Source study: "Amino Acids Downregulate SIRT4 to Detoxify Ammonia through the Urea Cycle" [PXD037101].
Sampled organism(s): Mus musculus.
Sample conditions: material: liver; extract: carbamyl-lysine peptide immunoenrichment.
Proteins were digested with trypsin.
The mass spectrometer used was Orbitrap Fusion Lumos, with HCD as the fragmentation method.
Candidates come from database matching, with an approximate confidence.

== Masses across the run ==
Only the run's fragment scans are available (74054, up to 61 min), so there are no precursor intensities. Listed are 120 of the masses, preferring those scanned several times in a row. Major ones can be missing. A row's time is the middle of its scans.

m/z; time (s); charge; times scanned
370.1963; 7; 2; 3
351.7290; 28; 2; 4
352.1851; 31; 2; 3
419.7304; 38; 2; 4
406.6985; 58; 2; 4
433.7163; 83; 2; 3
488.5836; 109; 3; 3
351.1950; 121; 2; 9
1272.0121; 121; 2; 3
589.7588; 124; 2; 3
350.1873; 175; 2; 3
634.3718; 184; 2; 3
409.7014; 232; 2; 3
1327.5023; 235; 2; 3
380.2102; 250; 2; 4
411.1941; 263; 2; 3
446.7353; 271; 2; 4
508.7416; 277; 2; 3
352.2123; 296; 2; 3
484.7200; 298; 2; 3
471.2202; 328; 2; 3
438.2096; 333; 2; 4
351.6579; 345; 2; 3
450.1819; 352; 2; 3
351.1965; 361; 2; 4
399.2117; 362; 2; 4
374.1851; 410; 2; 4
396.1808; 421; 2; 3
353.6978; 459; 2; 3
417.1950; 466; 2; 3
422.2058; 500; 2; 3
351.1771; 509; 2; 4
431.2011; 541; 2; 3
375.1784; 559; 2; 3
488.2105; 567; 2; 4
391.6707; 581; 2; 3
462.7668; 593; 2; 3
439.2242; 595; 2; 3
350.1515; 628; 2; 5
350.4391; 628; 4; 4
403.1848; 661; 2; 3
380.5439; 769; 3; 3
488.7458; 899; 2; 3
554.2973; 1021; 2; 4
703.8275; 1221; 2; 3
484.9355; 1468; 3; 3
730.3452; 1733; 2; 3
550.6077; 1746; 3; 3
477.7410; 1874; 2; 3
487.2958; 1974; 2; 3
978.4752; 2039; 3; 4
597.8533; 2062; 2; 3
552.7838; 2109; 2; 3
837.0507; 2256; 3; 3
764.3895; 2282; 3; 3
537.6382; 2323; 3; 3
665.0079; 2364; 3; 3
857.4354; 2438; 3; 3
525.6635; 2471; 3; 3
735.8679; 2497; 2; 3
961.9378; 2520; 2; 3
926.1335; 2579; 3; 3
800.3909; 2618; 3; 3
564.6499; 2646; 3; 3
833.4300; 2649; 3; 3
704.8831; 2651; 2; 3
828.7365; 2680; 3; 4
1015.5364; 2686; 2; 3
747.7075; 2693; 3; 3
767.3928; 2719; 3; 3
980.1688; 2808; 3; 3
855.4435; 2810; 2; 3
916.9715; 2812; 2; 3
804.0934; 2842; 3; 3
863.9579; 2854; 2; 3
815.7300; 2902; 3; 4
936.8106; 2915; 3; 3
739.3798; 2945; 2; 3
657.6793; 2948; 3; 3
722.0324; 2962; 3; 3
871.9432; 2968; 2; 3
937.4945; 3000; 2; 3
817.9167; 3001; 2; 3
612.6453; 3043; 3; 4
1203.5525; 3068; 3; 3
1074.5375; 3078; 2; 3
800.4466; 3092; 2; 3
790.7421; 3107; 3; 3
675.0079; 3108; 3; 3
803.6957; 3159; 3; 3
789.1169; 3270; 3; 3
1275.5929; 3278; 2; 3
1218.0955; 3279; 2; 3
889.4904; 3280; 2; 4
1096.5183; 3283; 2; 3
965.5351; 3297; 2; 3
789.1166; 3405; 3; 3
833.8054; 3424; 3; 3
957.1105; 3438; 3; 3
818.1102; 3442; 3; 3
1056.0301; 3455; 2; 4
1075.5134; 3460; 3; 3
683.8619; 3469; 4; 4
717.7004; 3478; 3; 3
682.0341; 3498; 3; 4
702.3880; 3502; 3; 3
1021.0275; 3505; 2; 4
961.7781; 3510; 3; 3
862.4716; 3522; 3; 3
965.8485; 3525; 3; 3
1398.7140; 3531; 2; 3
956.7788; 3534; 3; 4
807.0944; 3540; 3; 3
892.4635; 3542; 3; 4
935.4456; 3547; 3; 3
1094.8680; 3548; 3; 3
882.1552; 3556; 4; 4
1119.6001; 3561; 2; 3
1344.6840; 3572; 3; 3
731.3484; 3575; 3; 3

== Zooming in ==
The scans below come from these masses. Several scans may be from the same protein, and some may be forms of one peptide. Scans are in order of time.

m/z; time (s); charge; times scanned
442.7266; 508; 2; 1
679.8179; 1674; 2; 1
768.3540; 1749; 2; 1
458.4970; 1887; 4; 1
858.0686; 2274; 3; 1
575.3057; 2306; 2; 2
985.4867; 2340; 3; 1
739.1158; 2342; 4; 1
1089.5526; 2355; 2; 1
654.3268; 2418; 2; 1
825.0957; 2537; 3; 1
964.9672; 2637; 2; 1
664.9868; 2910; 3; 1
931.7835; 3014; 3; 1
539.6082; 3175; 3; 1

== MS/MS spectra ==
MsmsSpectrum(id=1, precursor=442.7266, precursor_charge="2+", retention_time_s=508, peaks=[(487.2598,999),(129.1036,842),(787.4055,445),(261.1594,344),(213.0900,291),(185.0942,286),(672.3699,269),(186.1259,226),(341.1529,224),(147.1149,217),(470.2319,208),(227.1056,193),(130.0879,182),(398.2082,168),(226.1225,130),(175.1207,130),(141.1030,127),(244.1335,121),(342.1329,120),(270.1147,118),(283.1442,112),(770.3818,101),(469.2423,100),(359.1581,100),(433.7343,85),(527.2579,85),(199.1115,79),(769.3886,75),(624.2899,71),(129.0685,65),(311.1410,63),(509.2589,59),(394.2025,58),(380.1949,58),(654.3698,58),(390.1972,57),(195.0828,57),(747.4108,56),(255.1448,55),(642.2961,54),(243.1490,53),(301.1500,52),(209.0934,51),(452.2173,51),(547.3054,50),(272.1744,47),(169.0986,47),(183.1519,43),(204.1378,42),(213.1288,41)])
Identified fragments: 147.1149: y1, 261.1594: y2, 390.1972: y3, 487.2598: y4, 244.1335: y4²⁺, 672.3699: y6, 787.4055: y7, 394.2025: y7²⁺, 213.0900: b2, 270.1147: b3, 398.2082: b4, 129.1036: y1-H2O, 130.0879: y1-NH3, 243.1490: y2-H2O, 469.2423: y4-H2O, 470.2319: y4-NH3, 654.3698: y6-H2O, 769.3886: y7-H2O, 770.3818: y7-NH3, 195.0828: b2-H2O, 380.1949: b4-H2O, 185.0942: a2, 433.7343: parent-H2O²⁺, 186.1259: GK internal, 199.1115: PE-CO internal, 209.0934: PE-H2O internal, 227.1056: PE internal, 341.1529: PEN internal
What it could be: {"PDGKPENK": "very strong, 99%"}
From: Inorganic pyrophosphatase 2, mitochondrial (Ppa2, Q91VM9)

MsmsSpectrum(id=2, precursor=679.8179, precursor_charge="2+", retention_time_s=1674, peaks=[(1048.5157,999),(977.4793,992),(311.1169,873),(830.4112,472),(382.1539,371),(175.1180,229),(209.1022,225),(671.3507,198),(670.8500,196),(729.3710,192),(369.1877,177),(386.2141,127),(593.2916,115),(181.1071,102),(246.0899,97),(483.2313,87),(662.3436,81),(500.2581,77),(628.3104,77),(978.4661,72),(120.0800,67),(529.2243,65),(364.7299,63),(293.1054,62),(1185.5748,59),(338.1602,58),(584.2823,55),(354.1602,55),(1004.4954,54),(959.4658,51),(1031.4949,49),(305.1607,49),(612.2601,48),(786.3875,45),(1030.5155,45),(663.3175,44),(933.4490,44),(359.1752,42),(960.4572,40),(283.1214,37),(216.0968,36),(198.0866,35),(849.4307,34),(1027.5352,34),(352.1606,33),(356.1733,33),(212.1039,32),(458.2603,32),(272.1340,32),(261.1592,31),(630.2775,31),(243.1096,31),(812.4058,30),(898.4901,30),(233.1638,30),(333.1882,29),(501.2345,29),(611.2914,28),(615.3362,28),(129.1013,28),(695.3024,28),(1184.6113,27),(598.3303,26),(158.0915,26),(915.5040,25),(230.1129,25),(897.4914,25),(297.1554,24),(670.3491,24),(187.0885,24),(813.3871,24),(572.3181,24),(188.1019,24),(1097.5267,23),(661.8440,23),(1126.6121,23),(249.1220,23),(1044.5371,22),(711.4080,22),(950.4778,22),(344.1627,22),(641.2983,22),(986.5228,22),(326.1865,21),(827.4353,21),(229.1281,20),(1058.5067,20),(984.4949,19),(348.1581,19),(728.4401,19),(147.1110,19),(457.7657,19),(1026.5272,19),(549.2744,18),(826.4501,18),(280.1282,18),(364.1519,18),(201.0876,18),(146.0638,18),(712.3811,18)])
Identified fragments: 175.1180: y1, 386.2141: y3, 500.2581: y4, 628.3104: y5, 830.4112: y7, 977.4793: y8, 1048.5157: y9, 1185.5748: y10, 593.2916: y10²⁺, 311.1169: b2, 382.1539: b3, 529.2243: b4, 158.0915: y1-NH3, 272.1340: y2-NH3, 369.1877: y3-NH3, 483.2313: y4-NH3, 611.2914: y5-NH3, 812.4058: y7-H2O, 813.3871: y7-NH3, 959.4658: y8-H2O, 960.4572: y8-NH3, 1031.4949: y9-NH3, 584.2823: y10-H2O²⁺, 293.1054: b2-H2O, 612.2601: b5-H2O, 146.0638: a1, 283.1214: a2, 354.1602: a3, 181.1071: HA-CO internal, 209.1022: HA internal, 212.1039: NP internal, 230.1129: TQ internal, 243.1096: QN internal, 249.1220: FT internal, 356.1733: HAF internal, 120.0800: Imm-F
What it could be: {"(+42.01)-MHAFTTQNPNR": "very strong, 99%"}
From: Acyl-coenzyme A thioesterase 3 (Acot3, Q9QYR7)

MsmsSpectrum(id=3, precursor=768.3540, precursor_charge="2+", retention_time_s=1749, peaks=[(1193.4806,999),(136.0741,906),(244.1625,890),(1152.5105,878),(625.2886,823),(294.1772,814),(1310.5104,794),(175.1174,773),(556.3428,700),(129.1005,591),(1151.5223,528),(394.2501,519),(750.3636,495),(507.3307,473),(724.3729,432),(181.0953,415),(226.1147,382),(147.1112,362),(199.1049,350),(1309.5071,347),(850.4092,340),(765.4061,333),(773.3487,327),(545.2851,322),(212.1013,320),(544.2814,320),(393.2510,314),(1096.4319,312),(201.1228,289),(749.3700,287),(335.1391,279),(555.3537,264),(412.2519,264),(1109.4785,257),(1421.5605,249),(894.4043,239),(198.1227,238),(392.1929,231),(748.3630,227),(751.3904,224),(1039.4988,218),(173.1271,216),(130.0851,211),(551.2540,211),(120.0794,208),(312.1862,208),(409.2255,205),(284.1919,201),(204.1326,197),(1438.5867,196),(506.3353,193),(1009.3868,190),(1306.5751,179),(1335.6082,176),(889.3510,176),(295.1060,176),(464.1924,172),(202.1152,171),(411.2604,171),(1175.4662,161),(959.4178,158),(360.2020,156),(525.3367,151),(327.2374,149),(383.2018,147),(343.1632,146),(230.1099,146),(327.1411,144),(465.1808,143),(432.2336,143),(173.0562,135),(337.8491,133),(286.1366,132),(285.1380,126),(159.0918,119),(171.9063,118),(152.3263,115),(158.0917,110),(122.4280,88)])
Identified fragments: 175.1174: y1, 335.1391: y2, 464.1924: y3, 894.4043: y7, 1096.4319: y9, 1193.4806: y10, 1306.5751: y11, 230.1099: b2, 959.4178: b9, 158.0917: y1-NH3, 1175.4662: y10-H2O, 212.1013: b2-H2O, 625.2886: b6-NH3, 202.1152: a2
What it could be: {"QTLPSDTSELEC(+57.02)R": "weak, 60%"}
From: Actin-binding protein WASF2 (Wasf2, Q8BH43), if the peptide is right

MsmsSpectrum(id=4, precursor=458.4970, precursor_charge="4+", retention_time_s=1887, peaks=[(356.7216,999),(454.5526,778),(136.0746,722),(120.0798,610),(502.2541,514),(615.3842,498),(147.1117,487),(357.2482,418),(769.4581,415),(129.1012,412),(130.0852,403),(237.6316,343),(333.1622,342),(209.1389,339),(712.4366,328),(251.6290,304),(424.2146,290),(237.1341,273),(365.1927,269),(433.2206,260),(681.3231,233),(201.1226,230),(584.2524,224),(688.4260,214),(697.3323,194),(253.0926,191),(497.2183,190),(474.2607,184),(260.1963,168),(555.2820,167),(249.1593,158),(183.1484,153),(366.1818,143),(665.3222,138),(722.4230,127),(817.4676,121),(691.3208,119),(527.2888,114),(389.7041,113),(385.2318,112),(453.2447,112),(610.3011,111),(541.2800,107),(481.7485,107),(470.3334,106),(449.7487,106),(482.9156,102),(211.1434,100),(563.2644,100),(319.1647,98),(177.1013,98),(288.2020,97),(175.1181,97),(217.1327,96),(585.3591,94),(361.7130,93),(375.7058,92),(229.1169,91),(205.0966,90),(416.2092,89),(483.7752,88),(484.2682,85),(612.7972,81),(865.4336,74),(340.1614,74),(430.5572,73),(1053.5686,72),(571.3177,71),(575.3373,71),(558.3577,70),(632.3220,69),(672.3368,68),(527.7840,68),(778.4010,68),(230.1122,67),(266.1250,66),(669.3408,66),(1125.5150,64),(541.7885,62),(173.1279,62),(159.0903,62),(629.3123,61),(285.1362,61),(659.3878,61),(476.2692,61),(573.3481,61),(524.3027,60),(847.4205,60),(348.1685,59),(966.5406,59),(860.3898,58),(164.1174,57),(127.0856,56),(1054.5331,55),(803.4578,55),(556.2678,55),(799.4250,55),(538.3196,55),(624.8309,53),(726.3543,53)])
Identified fragments: 147.1117: y1, 260.1963: y2, 357.2482: y3, 470.3334: y4, 585.3591: y5, 722.4230: y6, 361.7130: y6²⁺, 966.5406: y8, 483.7752: y8²⁺, 1053.5686: y9, 527.2888: y9²⁺, 237.1341: b2, 365.1927: b4, 502.2541: b5, 251.6290: b5²⁺, 665.3222: b6, 333.1622: b6²⁺, 778.4010: b7, 389.7041: b7²⁺, 865.4336: b8, 433.2206: b8²⁺, 481.7485: b9²⁺, 555.2820: b10²⁺, 416.2092: b11³⁺, 681.3231: b12²⁺, 454.5526: b12³⁺, 129.1012: y1-H2O, 130.0852: y1-NH3, 847.4205: b8-H2O, 424.2146: b8-H2O²⁺, 209.1389: a2, 474.2607: a5, 173.1279: IS-CO internal, 183.1484: IP-CO internal, 201.1226: IS internal, 211.1434: IP internal, 229.1169: DI internal, 253.0926: HD internal, 266.1250: AGH internal, 285.1362: FH internal, 497.2183: PFHD internal, 610.3011: PFHDI internal, 120.0798: Imm-F, 136.0746: Imm-Y
What it could be: {"HVAGHYISPFHDIPLK": "very strong, 99%"}
From: Inorganic pyrophosphatase 2, mitochondrial (Ppa2, Q91VM9)

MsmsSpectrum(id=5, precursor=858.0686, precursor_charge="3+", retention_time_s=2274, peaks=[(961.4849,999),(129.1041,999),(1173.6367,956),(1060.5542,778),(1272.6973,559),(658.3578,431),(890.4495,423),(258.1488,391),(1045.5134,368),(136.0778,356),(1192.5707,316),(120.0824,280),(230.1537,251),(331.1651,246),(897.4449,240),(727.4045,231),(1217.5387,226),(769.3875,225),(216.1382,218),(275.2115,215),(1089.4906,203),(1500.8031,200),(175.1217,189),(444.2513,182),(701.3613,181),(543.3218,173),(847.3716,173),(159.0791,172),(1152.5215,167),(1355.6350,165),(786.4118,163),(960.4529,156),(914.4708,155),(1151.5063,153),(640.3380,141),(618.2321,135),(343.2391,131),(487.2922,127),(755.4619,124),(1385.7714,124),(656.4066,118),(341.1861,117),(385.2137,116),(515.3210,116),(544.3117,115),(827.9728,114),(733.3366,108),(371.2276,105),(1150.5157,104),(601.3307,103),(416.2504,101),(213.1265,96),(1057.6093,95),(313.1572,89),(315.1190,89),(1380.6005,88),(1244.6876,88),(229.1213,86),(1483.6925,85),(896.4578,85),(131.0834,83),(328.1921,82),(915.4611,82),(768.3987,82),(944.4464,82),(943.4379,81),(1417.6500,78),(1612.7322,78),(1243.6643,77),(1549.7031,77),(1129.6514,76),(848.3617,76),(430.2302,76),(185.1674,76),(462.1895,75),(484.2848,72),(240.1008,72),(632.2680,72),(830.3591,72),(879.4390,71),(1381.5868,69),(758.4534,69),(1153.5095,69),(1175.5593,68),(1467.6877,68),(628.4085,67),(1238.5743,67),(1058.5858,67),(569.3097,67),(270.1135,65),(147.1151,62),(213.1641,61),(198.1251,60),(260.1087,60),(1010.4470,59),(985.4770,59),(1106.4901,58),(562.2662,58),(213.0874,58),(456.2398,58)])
Identified fragments: 147.1151: y1, 275.2115: y2, 487.2922: y4, 544.3117: y5, 601.3307: y6, 658.3578: y7, 786.4118: y8, 914.4708: y9, 1045.5134: y10, 1192.5707: y11, 1355.6350: y12, 1483.6925: y13, 1612.7322: y14, 230.1537: b2, 343.2391: b3, 847.3716: b7, 960.4529: b8, 1089.4906: b9, 1217.5387: b10, 1380.6005: b11, 129.1041: y1-H2O, 640.3380: y7-H2O, 768.3987: y8-H2O, 769.3875: y8-NH3, 896.4578: y9-H2O, 897.4449: y9-NH3, 1175.5593: y11-NH3, 733.3366: y13-H2O²⁺, 1106.4901: y19-H2O²⁺, 213.1265: b2-NH3, 120.0824: Imm-F, 136.0778: Imm-Y
What it could be: {"TKIDC(+57.02)DNLEQYFMQQGGGPDKK": "very strong, 99%"}
From: ATP-dependent RNA helicase DDX1 (Ddx1, Q91VR5)

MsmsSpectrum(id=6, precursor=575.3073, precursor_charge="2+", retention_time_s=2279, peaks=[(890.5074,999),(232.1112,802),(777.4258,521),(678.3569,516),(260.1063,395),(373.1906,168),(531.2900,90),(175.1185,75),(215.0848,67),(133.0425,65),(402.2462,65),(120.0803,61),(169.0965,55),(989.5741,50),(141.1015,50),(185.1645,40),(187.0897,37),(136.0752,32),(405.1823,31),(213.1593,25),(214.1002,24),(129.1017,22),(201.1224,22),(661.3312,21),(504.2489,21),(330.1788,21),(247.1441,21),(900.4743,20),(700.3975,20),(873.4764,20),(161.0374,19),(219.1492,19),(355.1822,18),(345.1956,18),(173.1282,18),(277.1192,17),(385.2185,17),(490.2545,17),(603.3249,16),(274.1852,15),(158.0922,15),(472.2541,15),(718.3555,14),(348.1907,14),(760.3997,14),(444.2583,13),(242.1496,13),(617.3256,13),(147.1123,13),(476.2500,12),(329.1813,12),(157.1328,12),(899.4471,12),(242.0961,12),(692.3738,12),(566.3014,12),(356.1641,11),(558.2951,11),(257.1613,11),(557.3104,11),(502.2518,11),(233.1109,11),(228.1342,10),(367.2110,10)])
Identified fragments: 175.1185: y1, 274.1852: y2, 402.2462: y3, 531.2900: y4, 678.3569: y5, 777.4258: y6, 890.5074: y7, 989.5741: y8, 260.1063: b2, 373.1906: b3, 472.2541: b4, 158.0922: y1-NH3, 257.1613: y2-NH3, 385.2185: y3-NH3, 661.3312: y5-NH3, 760.3997: y6-NH3, 873.4764: y7-NH3, 242.0961: b2-H2O, 355.1822: b3-H2O, 133.0425: a1, 232.1112: a2, 345.1956: a3, 566.3014: parent-H2O²⁺, 185.1645: VL-CO internal, 213.1593: VL internal, 219.1492: VF-CO internal, 228.1342: QV internal, 247.1441: VF internal, 277.1192: FE internal, 504.2489: VFEQ internal, 120.0803: Imm-F
What it could be: {"C(+57.02)VLVFEQVR": "very strong, 99%"}
From: Sterol O-acyltransferase 2 (Soat2, O88908)

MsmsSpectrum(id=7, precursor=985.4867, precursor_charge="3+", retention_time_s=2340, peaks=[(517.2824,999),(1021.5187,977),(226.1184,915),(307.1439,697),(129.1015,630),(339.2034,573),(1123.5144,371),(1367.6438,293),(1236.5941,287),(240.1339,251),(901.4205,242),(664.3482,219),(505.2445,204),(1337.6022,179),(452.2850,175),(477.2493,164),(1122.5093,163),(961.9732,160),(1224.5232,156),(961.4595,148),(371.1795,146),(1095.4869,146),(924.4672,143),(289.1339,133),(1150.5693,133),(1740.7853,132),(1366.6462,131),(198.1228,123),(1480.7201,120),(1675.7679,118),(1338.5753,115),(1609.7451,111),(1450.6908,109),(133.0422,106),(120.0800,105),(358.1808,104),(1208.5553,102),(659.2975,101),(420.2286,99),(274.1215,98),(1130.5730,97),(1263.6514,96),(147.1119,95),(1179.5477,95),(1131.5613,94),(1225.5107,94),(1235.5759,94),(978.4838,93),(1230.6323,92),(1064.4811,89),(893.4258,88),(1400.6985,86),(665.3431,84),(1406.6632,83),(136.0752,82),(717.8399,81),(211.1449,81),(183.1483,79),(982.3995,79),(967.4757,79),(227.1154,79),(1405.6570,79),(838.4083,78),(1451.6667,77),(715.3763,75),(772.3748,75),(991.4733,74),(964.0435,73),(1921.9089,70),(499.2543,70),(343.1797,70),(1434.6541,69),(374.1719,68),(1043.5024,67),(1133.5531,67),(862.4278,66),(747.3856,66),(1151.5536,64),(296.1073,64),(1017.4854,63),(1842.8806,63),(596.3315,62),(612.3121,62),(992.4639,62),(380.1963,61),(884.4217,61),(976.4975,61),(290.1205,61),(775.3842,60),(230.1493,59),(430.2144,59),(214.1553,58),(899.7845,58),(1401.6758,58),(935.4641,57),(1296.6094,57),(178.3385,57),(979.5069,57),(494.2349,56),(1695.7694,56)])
Identified fragments: 147.1119: y1, 307.1439: y2, 420.2286: y3, 517.2824: y4, 664.3482: y5, 924.4672: y7, 1021.5187: y8, 1150.5693: y9, 1263.6514: y10, 1400.6985: y11, 1921.9089: y16, 961.4595: y16²⁺, 1179.5477: y19²⁺, 596.3315: b5, 129.1015: y1-H2O, 289.1339: y2-H2O, 290.1205: y2-NH3, 1133.5531: y9-NH3, 240.1339: b2-H2O, 893.4258: b15-H2O²⁺, 230.1493: a2, 339.2034: PQI internal, 452.2850: PQII internal, 477.2493: HIEP internal, 505.2445: PPYF internal, 715.3763: PPYFPL internal, 775.3842: PQIIC(+57.02)Y internal, 120.0800: Imm-F, 133.0422: Imm-C(cam), 136.0752: Imm-Y
What it could be: {"EKPQIIC(+57.02)YPETGHHIEPPYFPLC(+57.02)K with an M+1 precursor": "very strong, 99%"}
From: Acyl-coenzyme A thioesterase 3 (Acot3, Q9QYR7)

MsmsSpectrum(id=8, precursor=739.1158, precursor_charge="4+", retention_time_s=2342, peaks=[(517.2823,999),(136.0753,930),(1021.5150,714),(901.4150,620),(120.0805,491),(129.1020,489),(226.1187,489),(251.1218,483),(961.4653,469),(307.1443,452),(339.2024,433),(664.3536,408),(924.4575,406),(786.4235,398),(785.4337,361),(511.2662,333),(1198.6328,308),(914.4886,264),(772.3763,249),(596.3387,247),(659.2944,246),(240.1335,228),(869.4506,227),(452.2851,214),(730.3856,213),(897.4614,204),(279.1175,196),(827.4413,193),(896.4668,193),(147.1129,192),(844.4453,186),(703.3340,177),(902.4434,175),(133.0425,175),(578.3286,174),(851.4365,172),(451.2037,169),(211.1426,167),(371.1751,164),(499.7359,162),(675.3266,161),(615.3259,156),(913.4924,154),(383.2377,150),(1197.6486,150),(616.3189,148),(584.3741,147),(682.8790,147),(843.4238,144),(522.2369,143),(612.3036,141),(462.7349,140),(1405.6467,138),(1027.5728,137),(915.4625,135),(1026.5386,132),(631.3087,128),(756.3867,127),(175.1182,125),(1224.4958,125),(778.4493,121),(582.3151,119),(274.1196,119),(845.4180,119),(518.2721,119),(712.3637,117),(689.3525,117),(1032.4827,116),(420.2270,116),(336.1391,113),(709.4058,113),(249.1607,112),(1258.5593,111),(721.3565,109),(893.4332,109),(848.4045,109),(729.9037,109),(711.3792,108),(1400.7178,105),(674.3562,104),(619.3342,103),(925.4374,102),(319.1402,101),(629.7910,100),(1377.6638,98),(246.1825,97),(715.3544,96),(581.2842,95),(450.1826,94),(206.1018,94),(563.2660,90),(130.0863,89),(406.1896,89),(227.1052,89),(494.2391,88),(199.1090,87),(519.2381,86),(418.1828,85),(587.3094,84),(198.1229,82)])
Identified fragments: 147.1129: y1, 307.1443: y2, 420.2270: y3, 517.2823: y4, 664.3536: y5, 924.4575: y7, 462.7349: y7²⁺, 1021.5150: y8, 511.2662: y8²⁺, 1400.7178: y11, 848.4045: y14²⁺, 961.4653: y16²⁺, 596.3387: b5, 869.4506: b7, 902.4434: b15²⁺, 845.4180: b21³⁺, 129.1020: y1-H2O, 130.0863: y1-NH3, 240.1335: b2-H2O, 578.3286: b5-H2O, 851.4365: b7-H2O, 893.4332: b15-H2O²⁺, 339.2024: PQI internal, 371.1751: PLC(+57.02) internal, 452.2851: PQII internal, 120.0805: Imm-F, 133.0425: Imm-C(cam), 136.0753: Imm-Y
What it could be: {"EKPQIIC(+57.02)YPETGHHIEPPYFPLC(+57.02)K": "very strong, 99%"}
From: Acyl-coenzyme A thioesterase 3 (Acot3, Q9QYR7)

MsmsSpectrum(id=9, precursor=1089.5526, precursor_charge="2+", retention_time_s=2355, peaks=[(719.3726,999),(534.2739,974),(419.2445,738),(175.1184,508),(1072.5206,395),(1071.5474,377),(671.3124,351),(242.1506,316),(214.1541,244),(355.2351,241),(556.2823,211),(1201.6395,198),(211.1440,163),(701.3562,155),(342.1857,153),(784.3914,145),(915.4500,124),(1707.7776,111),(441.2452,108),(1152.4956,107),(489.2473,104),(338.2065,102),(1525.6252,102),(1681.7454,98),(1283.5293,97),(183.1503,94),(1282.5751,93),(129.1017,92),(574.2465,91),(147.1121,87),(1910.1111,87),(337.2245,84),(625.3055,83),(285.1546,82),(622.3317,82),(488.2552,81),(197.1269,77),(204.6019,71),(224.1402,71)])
Identified fragments: 175.1184: y1, 719.3726: y6, 211.1440: b2, 342.1857: b3, 441.2452: b4, 556.2823: b5, 671.3124: b6, 784.3914: b7, 1071.5474: b9, 701.3562: y6-H2O, 622.3317: y10-H2O²⁺, 183.1503: a2
What it could be: {"PIMVDDIMRLLC(+57.02)SISQER with an M+2 precursor": "very strong, 99%"}
From: Protein C19orf12 homolog (Q8WUR0)

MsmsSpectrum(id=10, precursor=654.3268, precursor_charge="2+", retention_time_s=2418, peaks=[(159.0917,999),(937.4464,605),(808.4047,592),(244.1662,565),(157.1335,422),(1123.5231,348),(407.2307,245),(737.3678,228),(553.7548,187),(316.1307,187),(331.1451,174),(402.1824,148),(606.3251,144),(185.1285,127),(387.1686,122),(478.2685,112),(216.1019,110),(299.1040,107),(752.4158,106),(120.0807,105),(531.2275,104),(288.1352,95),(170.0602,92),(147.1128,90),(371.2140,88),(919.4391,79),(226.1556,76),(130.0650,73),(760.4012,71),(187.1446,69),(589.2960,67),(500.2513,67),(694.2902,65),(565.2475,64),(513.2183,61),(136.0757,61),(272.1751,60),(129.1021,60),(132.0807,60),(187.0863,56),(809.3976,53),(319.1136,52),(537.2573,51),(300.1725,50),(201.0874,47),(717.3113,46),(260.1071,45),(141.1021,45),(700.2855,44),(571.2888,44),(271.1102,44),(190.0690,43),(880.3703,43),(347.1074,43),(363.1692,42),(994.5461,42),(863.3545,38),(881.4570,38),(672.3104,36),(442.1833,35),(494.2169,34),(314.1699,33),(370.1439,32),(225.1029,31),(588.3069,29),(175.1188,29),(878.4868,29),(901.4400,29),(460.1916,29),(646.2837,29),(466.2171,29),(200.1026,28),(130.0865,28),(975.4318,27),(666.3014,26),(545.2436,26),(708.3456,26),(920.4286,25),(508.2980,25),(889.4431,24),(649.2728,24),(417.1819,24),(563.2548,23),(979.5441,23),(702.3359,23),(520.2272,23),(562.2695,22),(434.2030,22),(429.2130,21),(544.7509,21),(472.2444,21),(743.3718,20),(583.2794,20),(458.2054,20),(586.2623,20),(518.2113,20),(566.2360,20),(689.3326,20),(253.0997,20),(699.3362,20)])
Identified fragments: 147.1128: y1, 244.1662: y2, 407.2307: y3, 478.2685: y4, 606.3251: y5, 737.3678: y6, 808.4047: y7, 937.4464: y8, 1123.5231: y9, 562.2695: y9²⁺, 185.1285: b2, 371.2140: b3, 500.2513: b4, 571.2888: b5, 702.3359: b6, 129.1021: y1-H2O, 130.0865: y1-NH3, 226.1556: y2-H2O, 589.2960: y5-NH3, 919.4391: y8-H2O, 920.4286: y8-NH3, 553.7548: y9-NH3²⁺, 157.1335: a2, 200.1026: QA internal, 201.0874: EA internal, 260.1071: MQ internal, 272.1751: LW-CO internal, 288.1352: WE-CO internal, 300.1725: LW internal, 316.1307: WE internal, 331.1451: AMQ internal, 363.1692: QAY internal, 387.1686: WEA internal, 402.1824: AMQA internal, 429.2130: LWE internal, 518.2113: WEAM internal, 136.0757: Imm-Y, 159.0917: Imm-W
What it could be: {"ALWEAMQAYPK": "very strong, 99%"}
From: Sterol O-acyltransferase 2 (Soat2, O88908)

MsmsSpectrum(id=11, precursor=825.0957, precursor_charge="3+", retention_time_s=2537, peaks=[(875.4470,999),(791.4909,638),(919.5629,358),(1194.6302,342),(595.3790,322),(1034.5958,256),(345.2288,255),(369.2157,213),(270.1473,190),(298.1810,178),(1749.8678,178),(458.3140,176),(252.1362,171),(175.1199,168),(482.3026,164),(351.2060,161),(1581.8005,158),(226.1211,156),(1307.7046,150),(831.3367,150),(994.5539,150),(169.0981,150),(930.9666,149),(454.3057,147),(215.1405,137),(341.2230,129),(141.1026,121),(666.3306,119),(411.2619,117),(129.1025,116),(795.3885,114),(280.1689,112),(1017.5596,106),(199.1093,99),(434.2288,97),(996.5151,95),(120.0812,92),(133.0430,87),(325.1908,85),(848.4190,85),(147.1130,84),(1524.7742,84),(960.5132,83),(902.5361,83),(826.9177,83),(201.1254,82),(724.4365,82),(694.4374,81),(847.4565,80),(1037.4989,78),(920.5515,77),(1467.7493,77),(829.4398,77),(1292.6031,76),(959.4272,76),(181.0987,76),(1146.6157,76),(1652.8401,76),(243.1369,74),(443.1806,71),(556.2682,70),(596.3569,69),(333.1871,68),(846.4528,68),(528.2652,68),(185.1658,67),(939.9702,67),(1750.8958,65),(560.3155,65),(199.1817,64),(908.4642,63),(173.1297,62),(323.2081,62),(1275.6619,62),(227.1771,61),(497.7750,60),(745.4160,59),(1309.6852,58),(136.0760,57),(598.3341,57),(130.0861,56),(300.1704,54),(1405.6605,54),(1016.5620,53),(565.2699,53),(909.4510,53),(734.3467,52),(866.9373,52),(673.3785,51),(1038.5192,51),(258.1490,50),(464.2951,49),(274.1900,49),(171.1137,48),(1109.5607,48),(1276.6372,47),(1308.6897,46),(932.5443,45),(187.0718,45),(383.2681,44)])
Identified fragments: 175.1199: y1, 274.1900: y2, 345.2288: y3, 458.3140: y4, 694.4374: y6, 791.4909: y7, 919.5629: y8, 1034.5958: y9, 1194.6302: y10, 1307.7046: y11, 1467.7493: y12, 1524.7742: y13, 1581.8005: y14, 1652.8401: y15, 826.9177: y15²⁺, 1749.8678: y16, 875.4470: y16²⁺, 939.9702: y17²⁺, 996.5151: y18²⁺, 169.0981: b2, 270.1473: b3, 369.2157: b4, 482.3026: b5, 595.3790: b6, 724.4365: b7, 902.5361: y8-NH3, 1016.5620: y9-H2O, 1017.5596: y9-NH3, 866.9373: y16-NH3²⁺, 930.9666: y17-H2O²⁺, 252.1362: b3-H2O, 351.2060: b4-H2O, 464.2951: b5-H2O, 141.1026: a2, 341.2230: a4, 454.3057: a5, 171.1137: AV internal, 173.1297: TV-CO internal, 181.0987: PT-H2O internal, 199.1093: PT internal, 199.1817: IL-CO internal, 201.1254: TV internal, 215.1405: LE-CO internal, 226.1211: QP internal, 227.1771: IL internal, 243.1369: LE internal, 280.1689: PTV-H2O internal, 298.1810: PTV internal, 325.1908: QPV internal, 411.2619: PTVI internal, 133.0430: Imm-C(cam)
What it could be: {"APTVILEPAGGC(+57.02)LC(+57.02)DQPVHIAVR": "very strong, 99%"}
From: Acyl-coenzyme A thioesterase 3 (Acot3, Q9QYR7)

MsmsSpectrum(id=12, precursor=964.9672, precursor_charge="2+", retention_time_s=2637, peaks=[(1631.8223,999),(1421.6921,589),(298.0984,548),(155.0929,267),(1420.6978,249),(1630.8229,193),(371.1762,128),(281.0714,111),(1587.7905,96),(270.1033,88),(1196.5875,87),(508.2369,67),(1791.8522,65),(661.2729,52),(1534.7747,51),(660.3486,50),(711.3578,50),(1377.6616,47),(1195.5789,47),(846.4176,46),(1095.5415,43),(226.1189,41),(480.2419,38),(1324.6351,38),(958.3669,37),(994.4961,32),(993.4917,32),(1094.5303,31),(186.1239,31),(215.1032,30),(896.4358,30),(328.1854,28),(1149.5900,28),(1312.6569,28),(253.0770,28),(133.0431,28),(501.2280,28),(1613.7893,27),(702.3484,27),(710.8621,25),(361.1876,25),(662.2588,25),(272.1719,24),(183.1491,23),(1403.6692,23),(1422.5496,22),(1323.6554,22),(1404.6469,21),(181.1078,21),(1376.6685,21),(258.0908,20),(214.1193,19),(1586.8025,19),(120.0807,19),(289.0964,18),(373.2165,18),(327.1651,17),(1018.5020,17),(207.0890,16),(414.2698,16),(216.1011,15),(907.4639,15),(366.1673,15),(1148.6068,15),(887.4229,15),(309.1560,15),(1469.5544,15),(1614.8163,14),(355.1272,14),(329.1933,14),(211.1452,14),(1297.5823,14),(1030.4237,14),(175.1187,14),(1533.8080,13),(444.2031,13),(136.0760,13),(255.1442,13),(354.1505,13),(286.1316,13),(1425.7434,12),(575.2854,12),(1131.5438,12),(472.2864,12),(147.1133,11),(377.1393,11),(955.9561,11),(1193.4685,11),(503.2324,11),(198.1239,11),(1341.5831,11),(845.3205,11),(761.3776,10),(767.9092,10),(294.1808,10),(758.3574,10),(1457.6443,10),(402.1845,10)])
Identified fragments: 175.1187: y1, 272.1719: y2, 373.2165: y3, 472.2864: y4, 660.3486: y6, 846.4176: y7, 993.4917: y8, 1094.5303: y9, 1195.5789: y10, 1324.6351: y11, 1421.6921: y12, 711.3578: y12²⁺, 1534.7747: y13, 1631.8223: y14, 1791.8522: y15, 896.4358: y15²⁺, 298.0984: b2, 508.2369: b4, 1457.6443: b12, 255.1442: y2-NH3, 1403.6692: y12-H2O, 1404.6469: y12-NH3, 702.3484: y12-H2O²⁺, 1613.7893: y14-H2O, 1614.8163: y14-NH3, 887.4229: y15-H2O²⁺, 377.1393: b3-H2O, 270.1033: a2, 480.2419: a4, 955.9561: parent-H2O²⁺, 183.1491: PL-CO internal, 211.1452: PL internal, 258.0908: C(+57.02)P internal, 371.1762: C(+57.02)PL internal, 120.0807: Imm-F, 133.0431: Imm-C(cam), 994.4961: y8 isotope, 1095.5415: y9 isotope
What it could be: {"HC(+57.02)PLPQ(+0.98)TTFWGMVTPR": "strong, 90%"}
From: Sterol O-acyltransferase 2 (Soat2, O88908)

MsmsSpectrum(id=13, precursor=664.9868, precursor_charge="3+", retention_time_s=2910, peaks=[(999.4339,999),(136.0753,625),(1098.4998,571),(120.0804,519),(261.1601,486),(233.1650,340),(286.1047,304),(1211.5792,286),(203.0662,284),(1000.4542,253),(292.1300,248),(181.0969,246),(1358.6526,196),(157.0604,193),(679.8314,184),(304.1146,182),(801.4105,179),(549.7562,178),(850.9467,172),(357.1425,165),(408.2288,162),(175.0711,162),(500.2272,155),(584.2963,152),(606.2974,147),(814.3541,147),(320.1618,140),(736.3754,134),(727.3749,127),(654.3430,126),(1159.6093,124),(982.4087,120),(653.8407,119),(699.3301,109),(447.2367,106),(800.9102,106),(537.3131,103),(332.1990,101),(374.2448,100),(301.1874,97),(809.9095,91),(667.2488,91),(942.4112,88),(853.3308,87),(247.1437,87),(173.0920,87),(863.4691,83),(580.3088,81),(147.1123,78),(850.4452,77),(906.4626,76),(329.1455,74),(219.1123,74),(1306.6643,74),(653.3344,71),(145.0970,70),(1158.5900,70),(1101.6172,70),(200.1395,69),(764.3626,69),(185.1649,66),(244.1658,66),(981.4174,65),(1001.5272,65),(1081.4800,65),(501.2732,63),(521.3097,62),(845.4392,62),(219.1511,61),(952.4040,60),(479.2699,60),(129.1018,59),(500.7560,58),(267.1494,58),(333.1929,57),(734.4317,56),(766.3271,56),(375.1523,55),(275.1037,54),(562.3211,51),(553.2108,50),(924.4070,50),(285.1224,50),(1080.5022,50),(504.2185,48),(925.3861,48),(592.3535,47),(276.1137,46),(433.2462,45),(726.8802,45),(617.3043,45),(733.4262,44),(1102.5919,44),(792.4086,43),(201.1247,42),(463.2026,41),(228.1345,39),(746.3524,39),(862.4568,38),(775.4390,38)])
Identified fragments: 147.1123: y1, 333.1929: y2, 447.2367: y3, 584.2963: y4, 699.3301: y5, 814.3541: y6, 942.4112: y7, 999.4339: y8, 500.2272: y8²⁺, 1098.4998: y9, 549.7562: y9²⁺, 1211.5792: y10, 606.2974: y10²⁺, 1358.6526: y11, 679.8314: y11²⁺, 736.3754: y12²⁺, 809.9095: y13²⁺, 845.4392: y14²⁺, 203.0662: b2, 304.1146: b3, 375.1523: b4, 129.1018: y1-H2O, 924.4070: y7-H2O, 925.3861: y7-NH3, 463.2026: y7-NH3²⁺, 981.4174: y8-H2O, 982.4087: y8-NH3, 1080.5022: y9-H2O, 1081.4800: y9-NH3, 727.3749: y12-H2O²⁺, 800.9102: y13-H2O²⁺, 286.1047: b3-H2O, 357.1425: b4-H2O, 504.2185: b5-H2O, 617.3043: b6-H2O, 764.3626: b7-H2O, 175.0711: a2, 145.0970: TA-CO internal, 173.0920: TA internal, 219.1123: AF internal, 233.1650: FL-CO internal, 261.1601: FL internal, 320.1618: TAF internal, 332.1990: AFL internal, 374.2448: LFL internal, 408.2288: FLF internal, 433.2462: TAFL internal, 479.2699: AFLF internal, 120.0804: Imm-F, 801.4105: y13-H2O²⁺ isotope
What it could be: {"SDTAFLFLVGQDDHNWK": "very strong, 99%"}
From: Acyl-coenzyme A thioesterase 3 (Acot3, Q9QYR7) (or a close relative)

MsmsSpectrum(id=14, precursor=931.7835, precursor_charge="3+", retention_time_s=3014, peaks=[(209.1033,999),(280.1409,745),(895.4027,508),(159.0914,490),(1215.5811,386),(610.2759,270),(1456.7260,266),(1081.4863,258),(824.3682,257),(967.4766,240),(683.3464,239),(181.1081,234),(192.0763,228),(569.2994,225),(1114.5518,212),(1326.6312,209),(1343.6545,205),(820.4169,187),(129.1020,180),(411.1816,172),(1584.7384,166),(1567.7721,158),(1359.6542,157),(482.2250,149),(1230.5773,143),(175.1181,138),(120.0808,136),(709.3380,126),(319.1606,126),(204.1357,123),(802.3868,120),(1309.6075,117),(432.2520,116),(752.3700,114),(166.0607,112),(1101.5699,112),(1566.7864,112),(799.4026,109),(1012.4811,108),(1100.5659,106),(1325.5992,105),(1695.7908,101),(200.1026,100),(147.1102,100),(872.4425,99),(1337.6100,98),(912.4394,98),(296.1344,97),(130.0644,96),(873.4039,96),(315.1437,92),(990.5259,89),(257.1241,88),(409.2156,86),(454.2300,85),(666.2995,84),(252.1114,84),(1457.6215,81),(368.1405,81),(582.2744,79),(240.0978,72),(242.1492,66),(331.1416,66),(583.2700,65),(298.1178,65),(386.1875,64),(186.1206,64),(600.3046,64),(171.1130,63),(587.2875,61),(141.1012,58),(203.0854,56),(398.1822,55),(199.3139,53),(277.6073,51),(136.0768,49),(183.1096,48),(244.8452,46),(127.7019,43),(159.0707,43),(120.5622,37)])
Identified fragments: 147.1102: y1, 204.1357: y2, 319.1606: y3, 432.2520: y4, 569.2994: y5, 683.3464: y6, 820.4169: y7, 967.4766: y8, 1114.5518: y9, 1215.5811: y10, 1343.6545: y11, 1456.7260: y12, 209.1033: b2, 280.1409: b3, 411.1816: b4, 482.2250: b5, 610.2759: b6, 709.3380: b7, 824.3682: b8, 895.4027: b9, 1081.4863: b10, 1337.6100: b12, 129.1020: y1-H2O, 802.3868: y7-H2O, 1326.6312: y11-NH3, 1566.7864: y13-H2O, 1567.7721: y13-NH3, 1695.7908: y14-NH3, 181.1081: a2, 1309.6075: a12, 200.1026: AQ internal, 203.0854: AM internal, 242.1492: QL internal, 252.1114: HN internal, 257.1241: QQ internal, 315.1437: WQ internal, 331.1416: MAQ internal, 120.0808: Imm-F, 159.0914: Imm-W
What it could be: {"AHAMAQVDAWQQLQTFFHNHLDGK": "very strong, 99%"}
From: Acyl-coenzyme A thioesterase 3 (Acot3, Q9QYR7)

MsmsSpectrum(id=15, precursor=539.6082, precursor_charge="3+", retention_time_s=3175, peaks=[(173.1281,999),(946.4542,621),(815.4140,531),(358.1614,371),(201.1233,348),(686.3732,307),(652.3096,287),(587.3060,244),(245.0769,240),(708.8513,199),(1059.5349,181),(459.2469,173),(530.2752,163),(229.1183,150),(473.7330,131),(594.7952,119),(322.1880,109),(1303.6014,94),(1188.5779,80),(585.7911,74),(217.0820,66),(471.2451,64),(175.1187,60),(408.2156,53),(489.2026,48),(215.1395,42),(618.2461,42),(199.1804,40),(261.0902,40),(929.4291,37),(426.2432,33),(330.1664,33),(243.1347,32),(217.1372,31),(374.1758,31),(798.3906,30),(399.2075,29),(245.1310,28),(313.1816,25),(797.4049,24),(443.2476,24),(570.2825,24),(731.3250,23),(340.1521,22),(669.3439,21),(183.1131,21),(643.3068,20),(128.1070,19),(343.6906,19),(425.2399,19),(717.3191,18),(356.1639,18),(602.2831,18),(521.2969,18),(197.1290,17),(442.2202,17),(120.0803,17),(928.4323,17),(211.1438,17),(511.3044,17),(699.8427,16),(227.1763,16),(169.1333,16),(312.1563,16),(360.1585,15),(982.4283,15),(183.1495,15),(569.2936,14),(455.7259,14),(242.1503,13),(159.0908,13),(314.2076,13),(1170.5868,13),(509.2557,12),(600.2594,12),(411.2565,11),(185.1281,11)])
Identified fragments: 175.1187: y1, 322.1880: y2, 459.2469: y3, 587.3060: y4, 686.3732: y5, 343.6906: y5²⁺, 815.4140: y6, 408.2156: y6²⁺, 946.4542: y7, 473.7330: y7²⁺, 1059.5349: y8, 530.2752: y8²⁺, 1188.5779: y9, 594.7952: y9²⁺, 1303.6014: y10, 652.3096: y10²⁺, 708.8513: y11²⁺, 201.1233: b2, 314.2076: b3, 442.2202: y3-NH3, 569.2936: y4-H2O, 570.2825: y4-NH3, 669.3439: y5-NH3, 797.4049: y6-H2O, 798.3906: y6-NH3, 399.2075: y6-H2O²⁺, 929.4291: y7-NH3, 585.7911: y9-H2O²⁺, 643.3068: y10-H2O²⁺, 699.8427: y11-H2O²⁺, 183.1131: b2-H2O, 173.1281: a2, 199.1804: LI-CO internal, 215.1395: EL-CO internal, 217.0820: DE-CO internal, 217.1372: LM-CO internal, 227.1763: LI internal, 229.1183: ID internal, 243.1347: EL internal, 245.0769: DE internal, 245.1310: LM internal, 261.0902: ME internal, 340.1521: IDE-H2O internal, 356.1639: ELM-H2O internal, 358.1614: IDE internal, 360.1585: MEV internal, 374.1758: ELM internal, 471.2451: LIDE internal, 489.2026: DELM internal, 120.0803: Imm-F
What it could be: {"SLIDELMEVQHFR": "very strong, 99%"}
From: Sterol O-acyltransferase 2 (Soat2, O88908)

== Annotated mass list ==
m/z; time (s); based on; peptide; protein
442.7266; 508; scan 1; PDGKPENK; Ppa2
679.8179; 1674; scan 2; (+42.01)-MHAFTTQNPNR; Acot3
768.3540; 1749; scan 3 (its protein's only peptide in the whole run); QTLPSDTSELEC(+57.02)R (uncertain); Wasf2, if the peptide is right (rests on one peptide)
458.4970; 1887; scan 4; HVAGHYISPFHDIPLK; Ppa2
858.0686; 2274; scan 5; TKIDC(+57.02)DNLEQYFMQQGGGPDKK; Ddx1
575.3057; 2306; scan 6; C(+57.02)VLVFEQVR; Soat2
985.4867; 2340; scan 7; EKPQIIC(+57.02)YPETGHHIEPPYFPLC(+57.02)K with an M+1 precursor; Acot3
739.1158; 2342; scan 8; EKPQIIC(+57.02)YPETGHHIEPPYFPLC(+57.02)K; Acot3
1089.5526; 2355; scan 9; PIMVDDIMRLLC(+57.02)SISQER with an M+2 precursor; Protein C19orf12 homolog (Q8WUR0)
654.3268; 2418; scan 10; ALWEAMQAYPK; Soat2
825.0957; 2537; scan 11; APTVILEPAGGC(+57.02)LC(+57.02)DQPVHIAVR; Acot3
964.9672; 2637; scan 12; HC(+57.02)PLPQ(+0.98)TTFWGMVTPR; Soat2
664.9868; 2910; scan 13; SDTAFLFLVGQDDHNWK; Acot3 (or a close relative)
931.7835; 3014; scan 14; AHAMAQVDAWQQLQTFFHNHLDGK; Acot3
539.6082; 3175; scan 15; SLIDELMEVQHFR; Soat2

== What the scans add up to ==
- Scans 1 and 4: 2 peptides of Inorganic pyrophosphatase 2, mitochondrial (Ppa2, Q91VM9). These scans cover residues 49-64 and 239-246 of its 330 residues.
- Scans 2, 7, 8, 11, 13 and 14: 5 peptides of Acyl-coenzyme A thioesterase 3 (Acot3, Q9QYR7). These scans cover residues 1-11, 13-35, 325-341, 359-382 and 401-424 of its 432 residues. 1 of the peptides could also come from a close relative.
- Scans 6, 10, 12 and 15: 4 peptides of Sterol O-acyltransferase 2 (Soat2, O88908). These scans cover residues 66-76, 108-120, 233-241 and 504-519 of its 525 residues.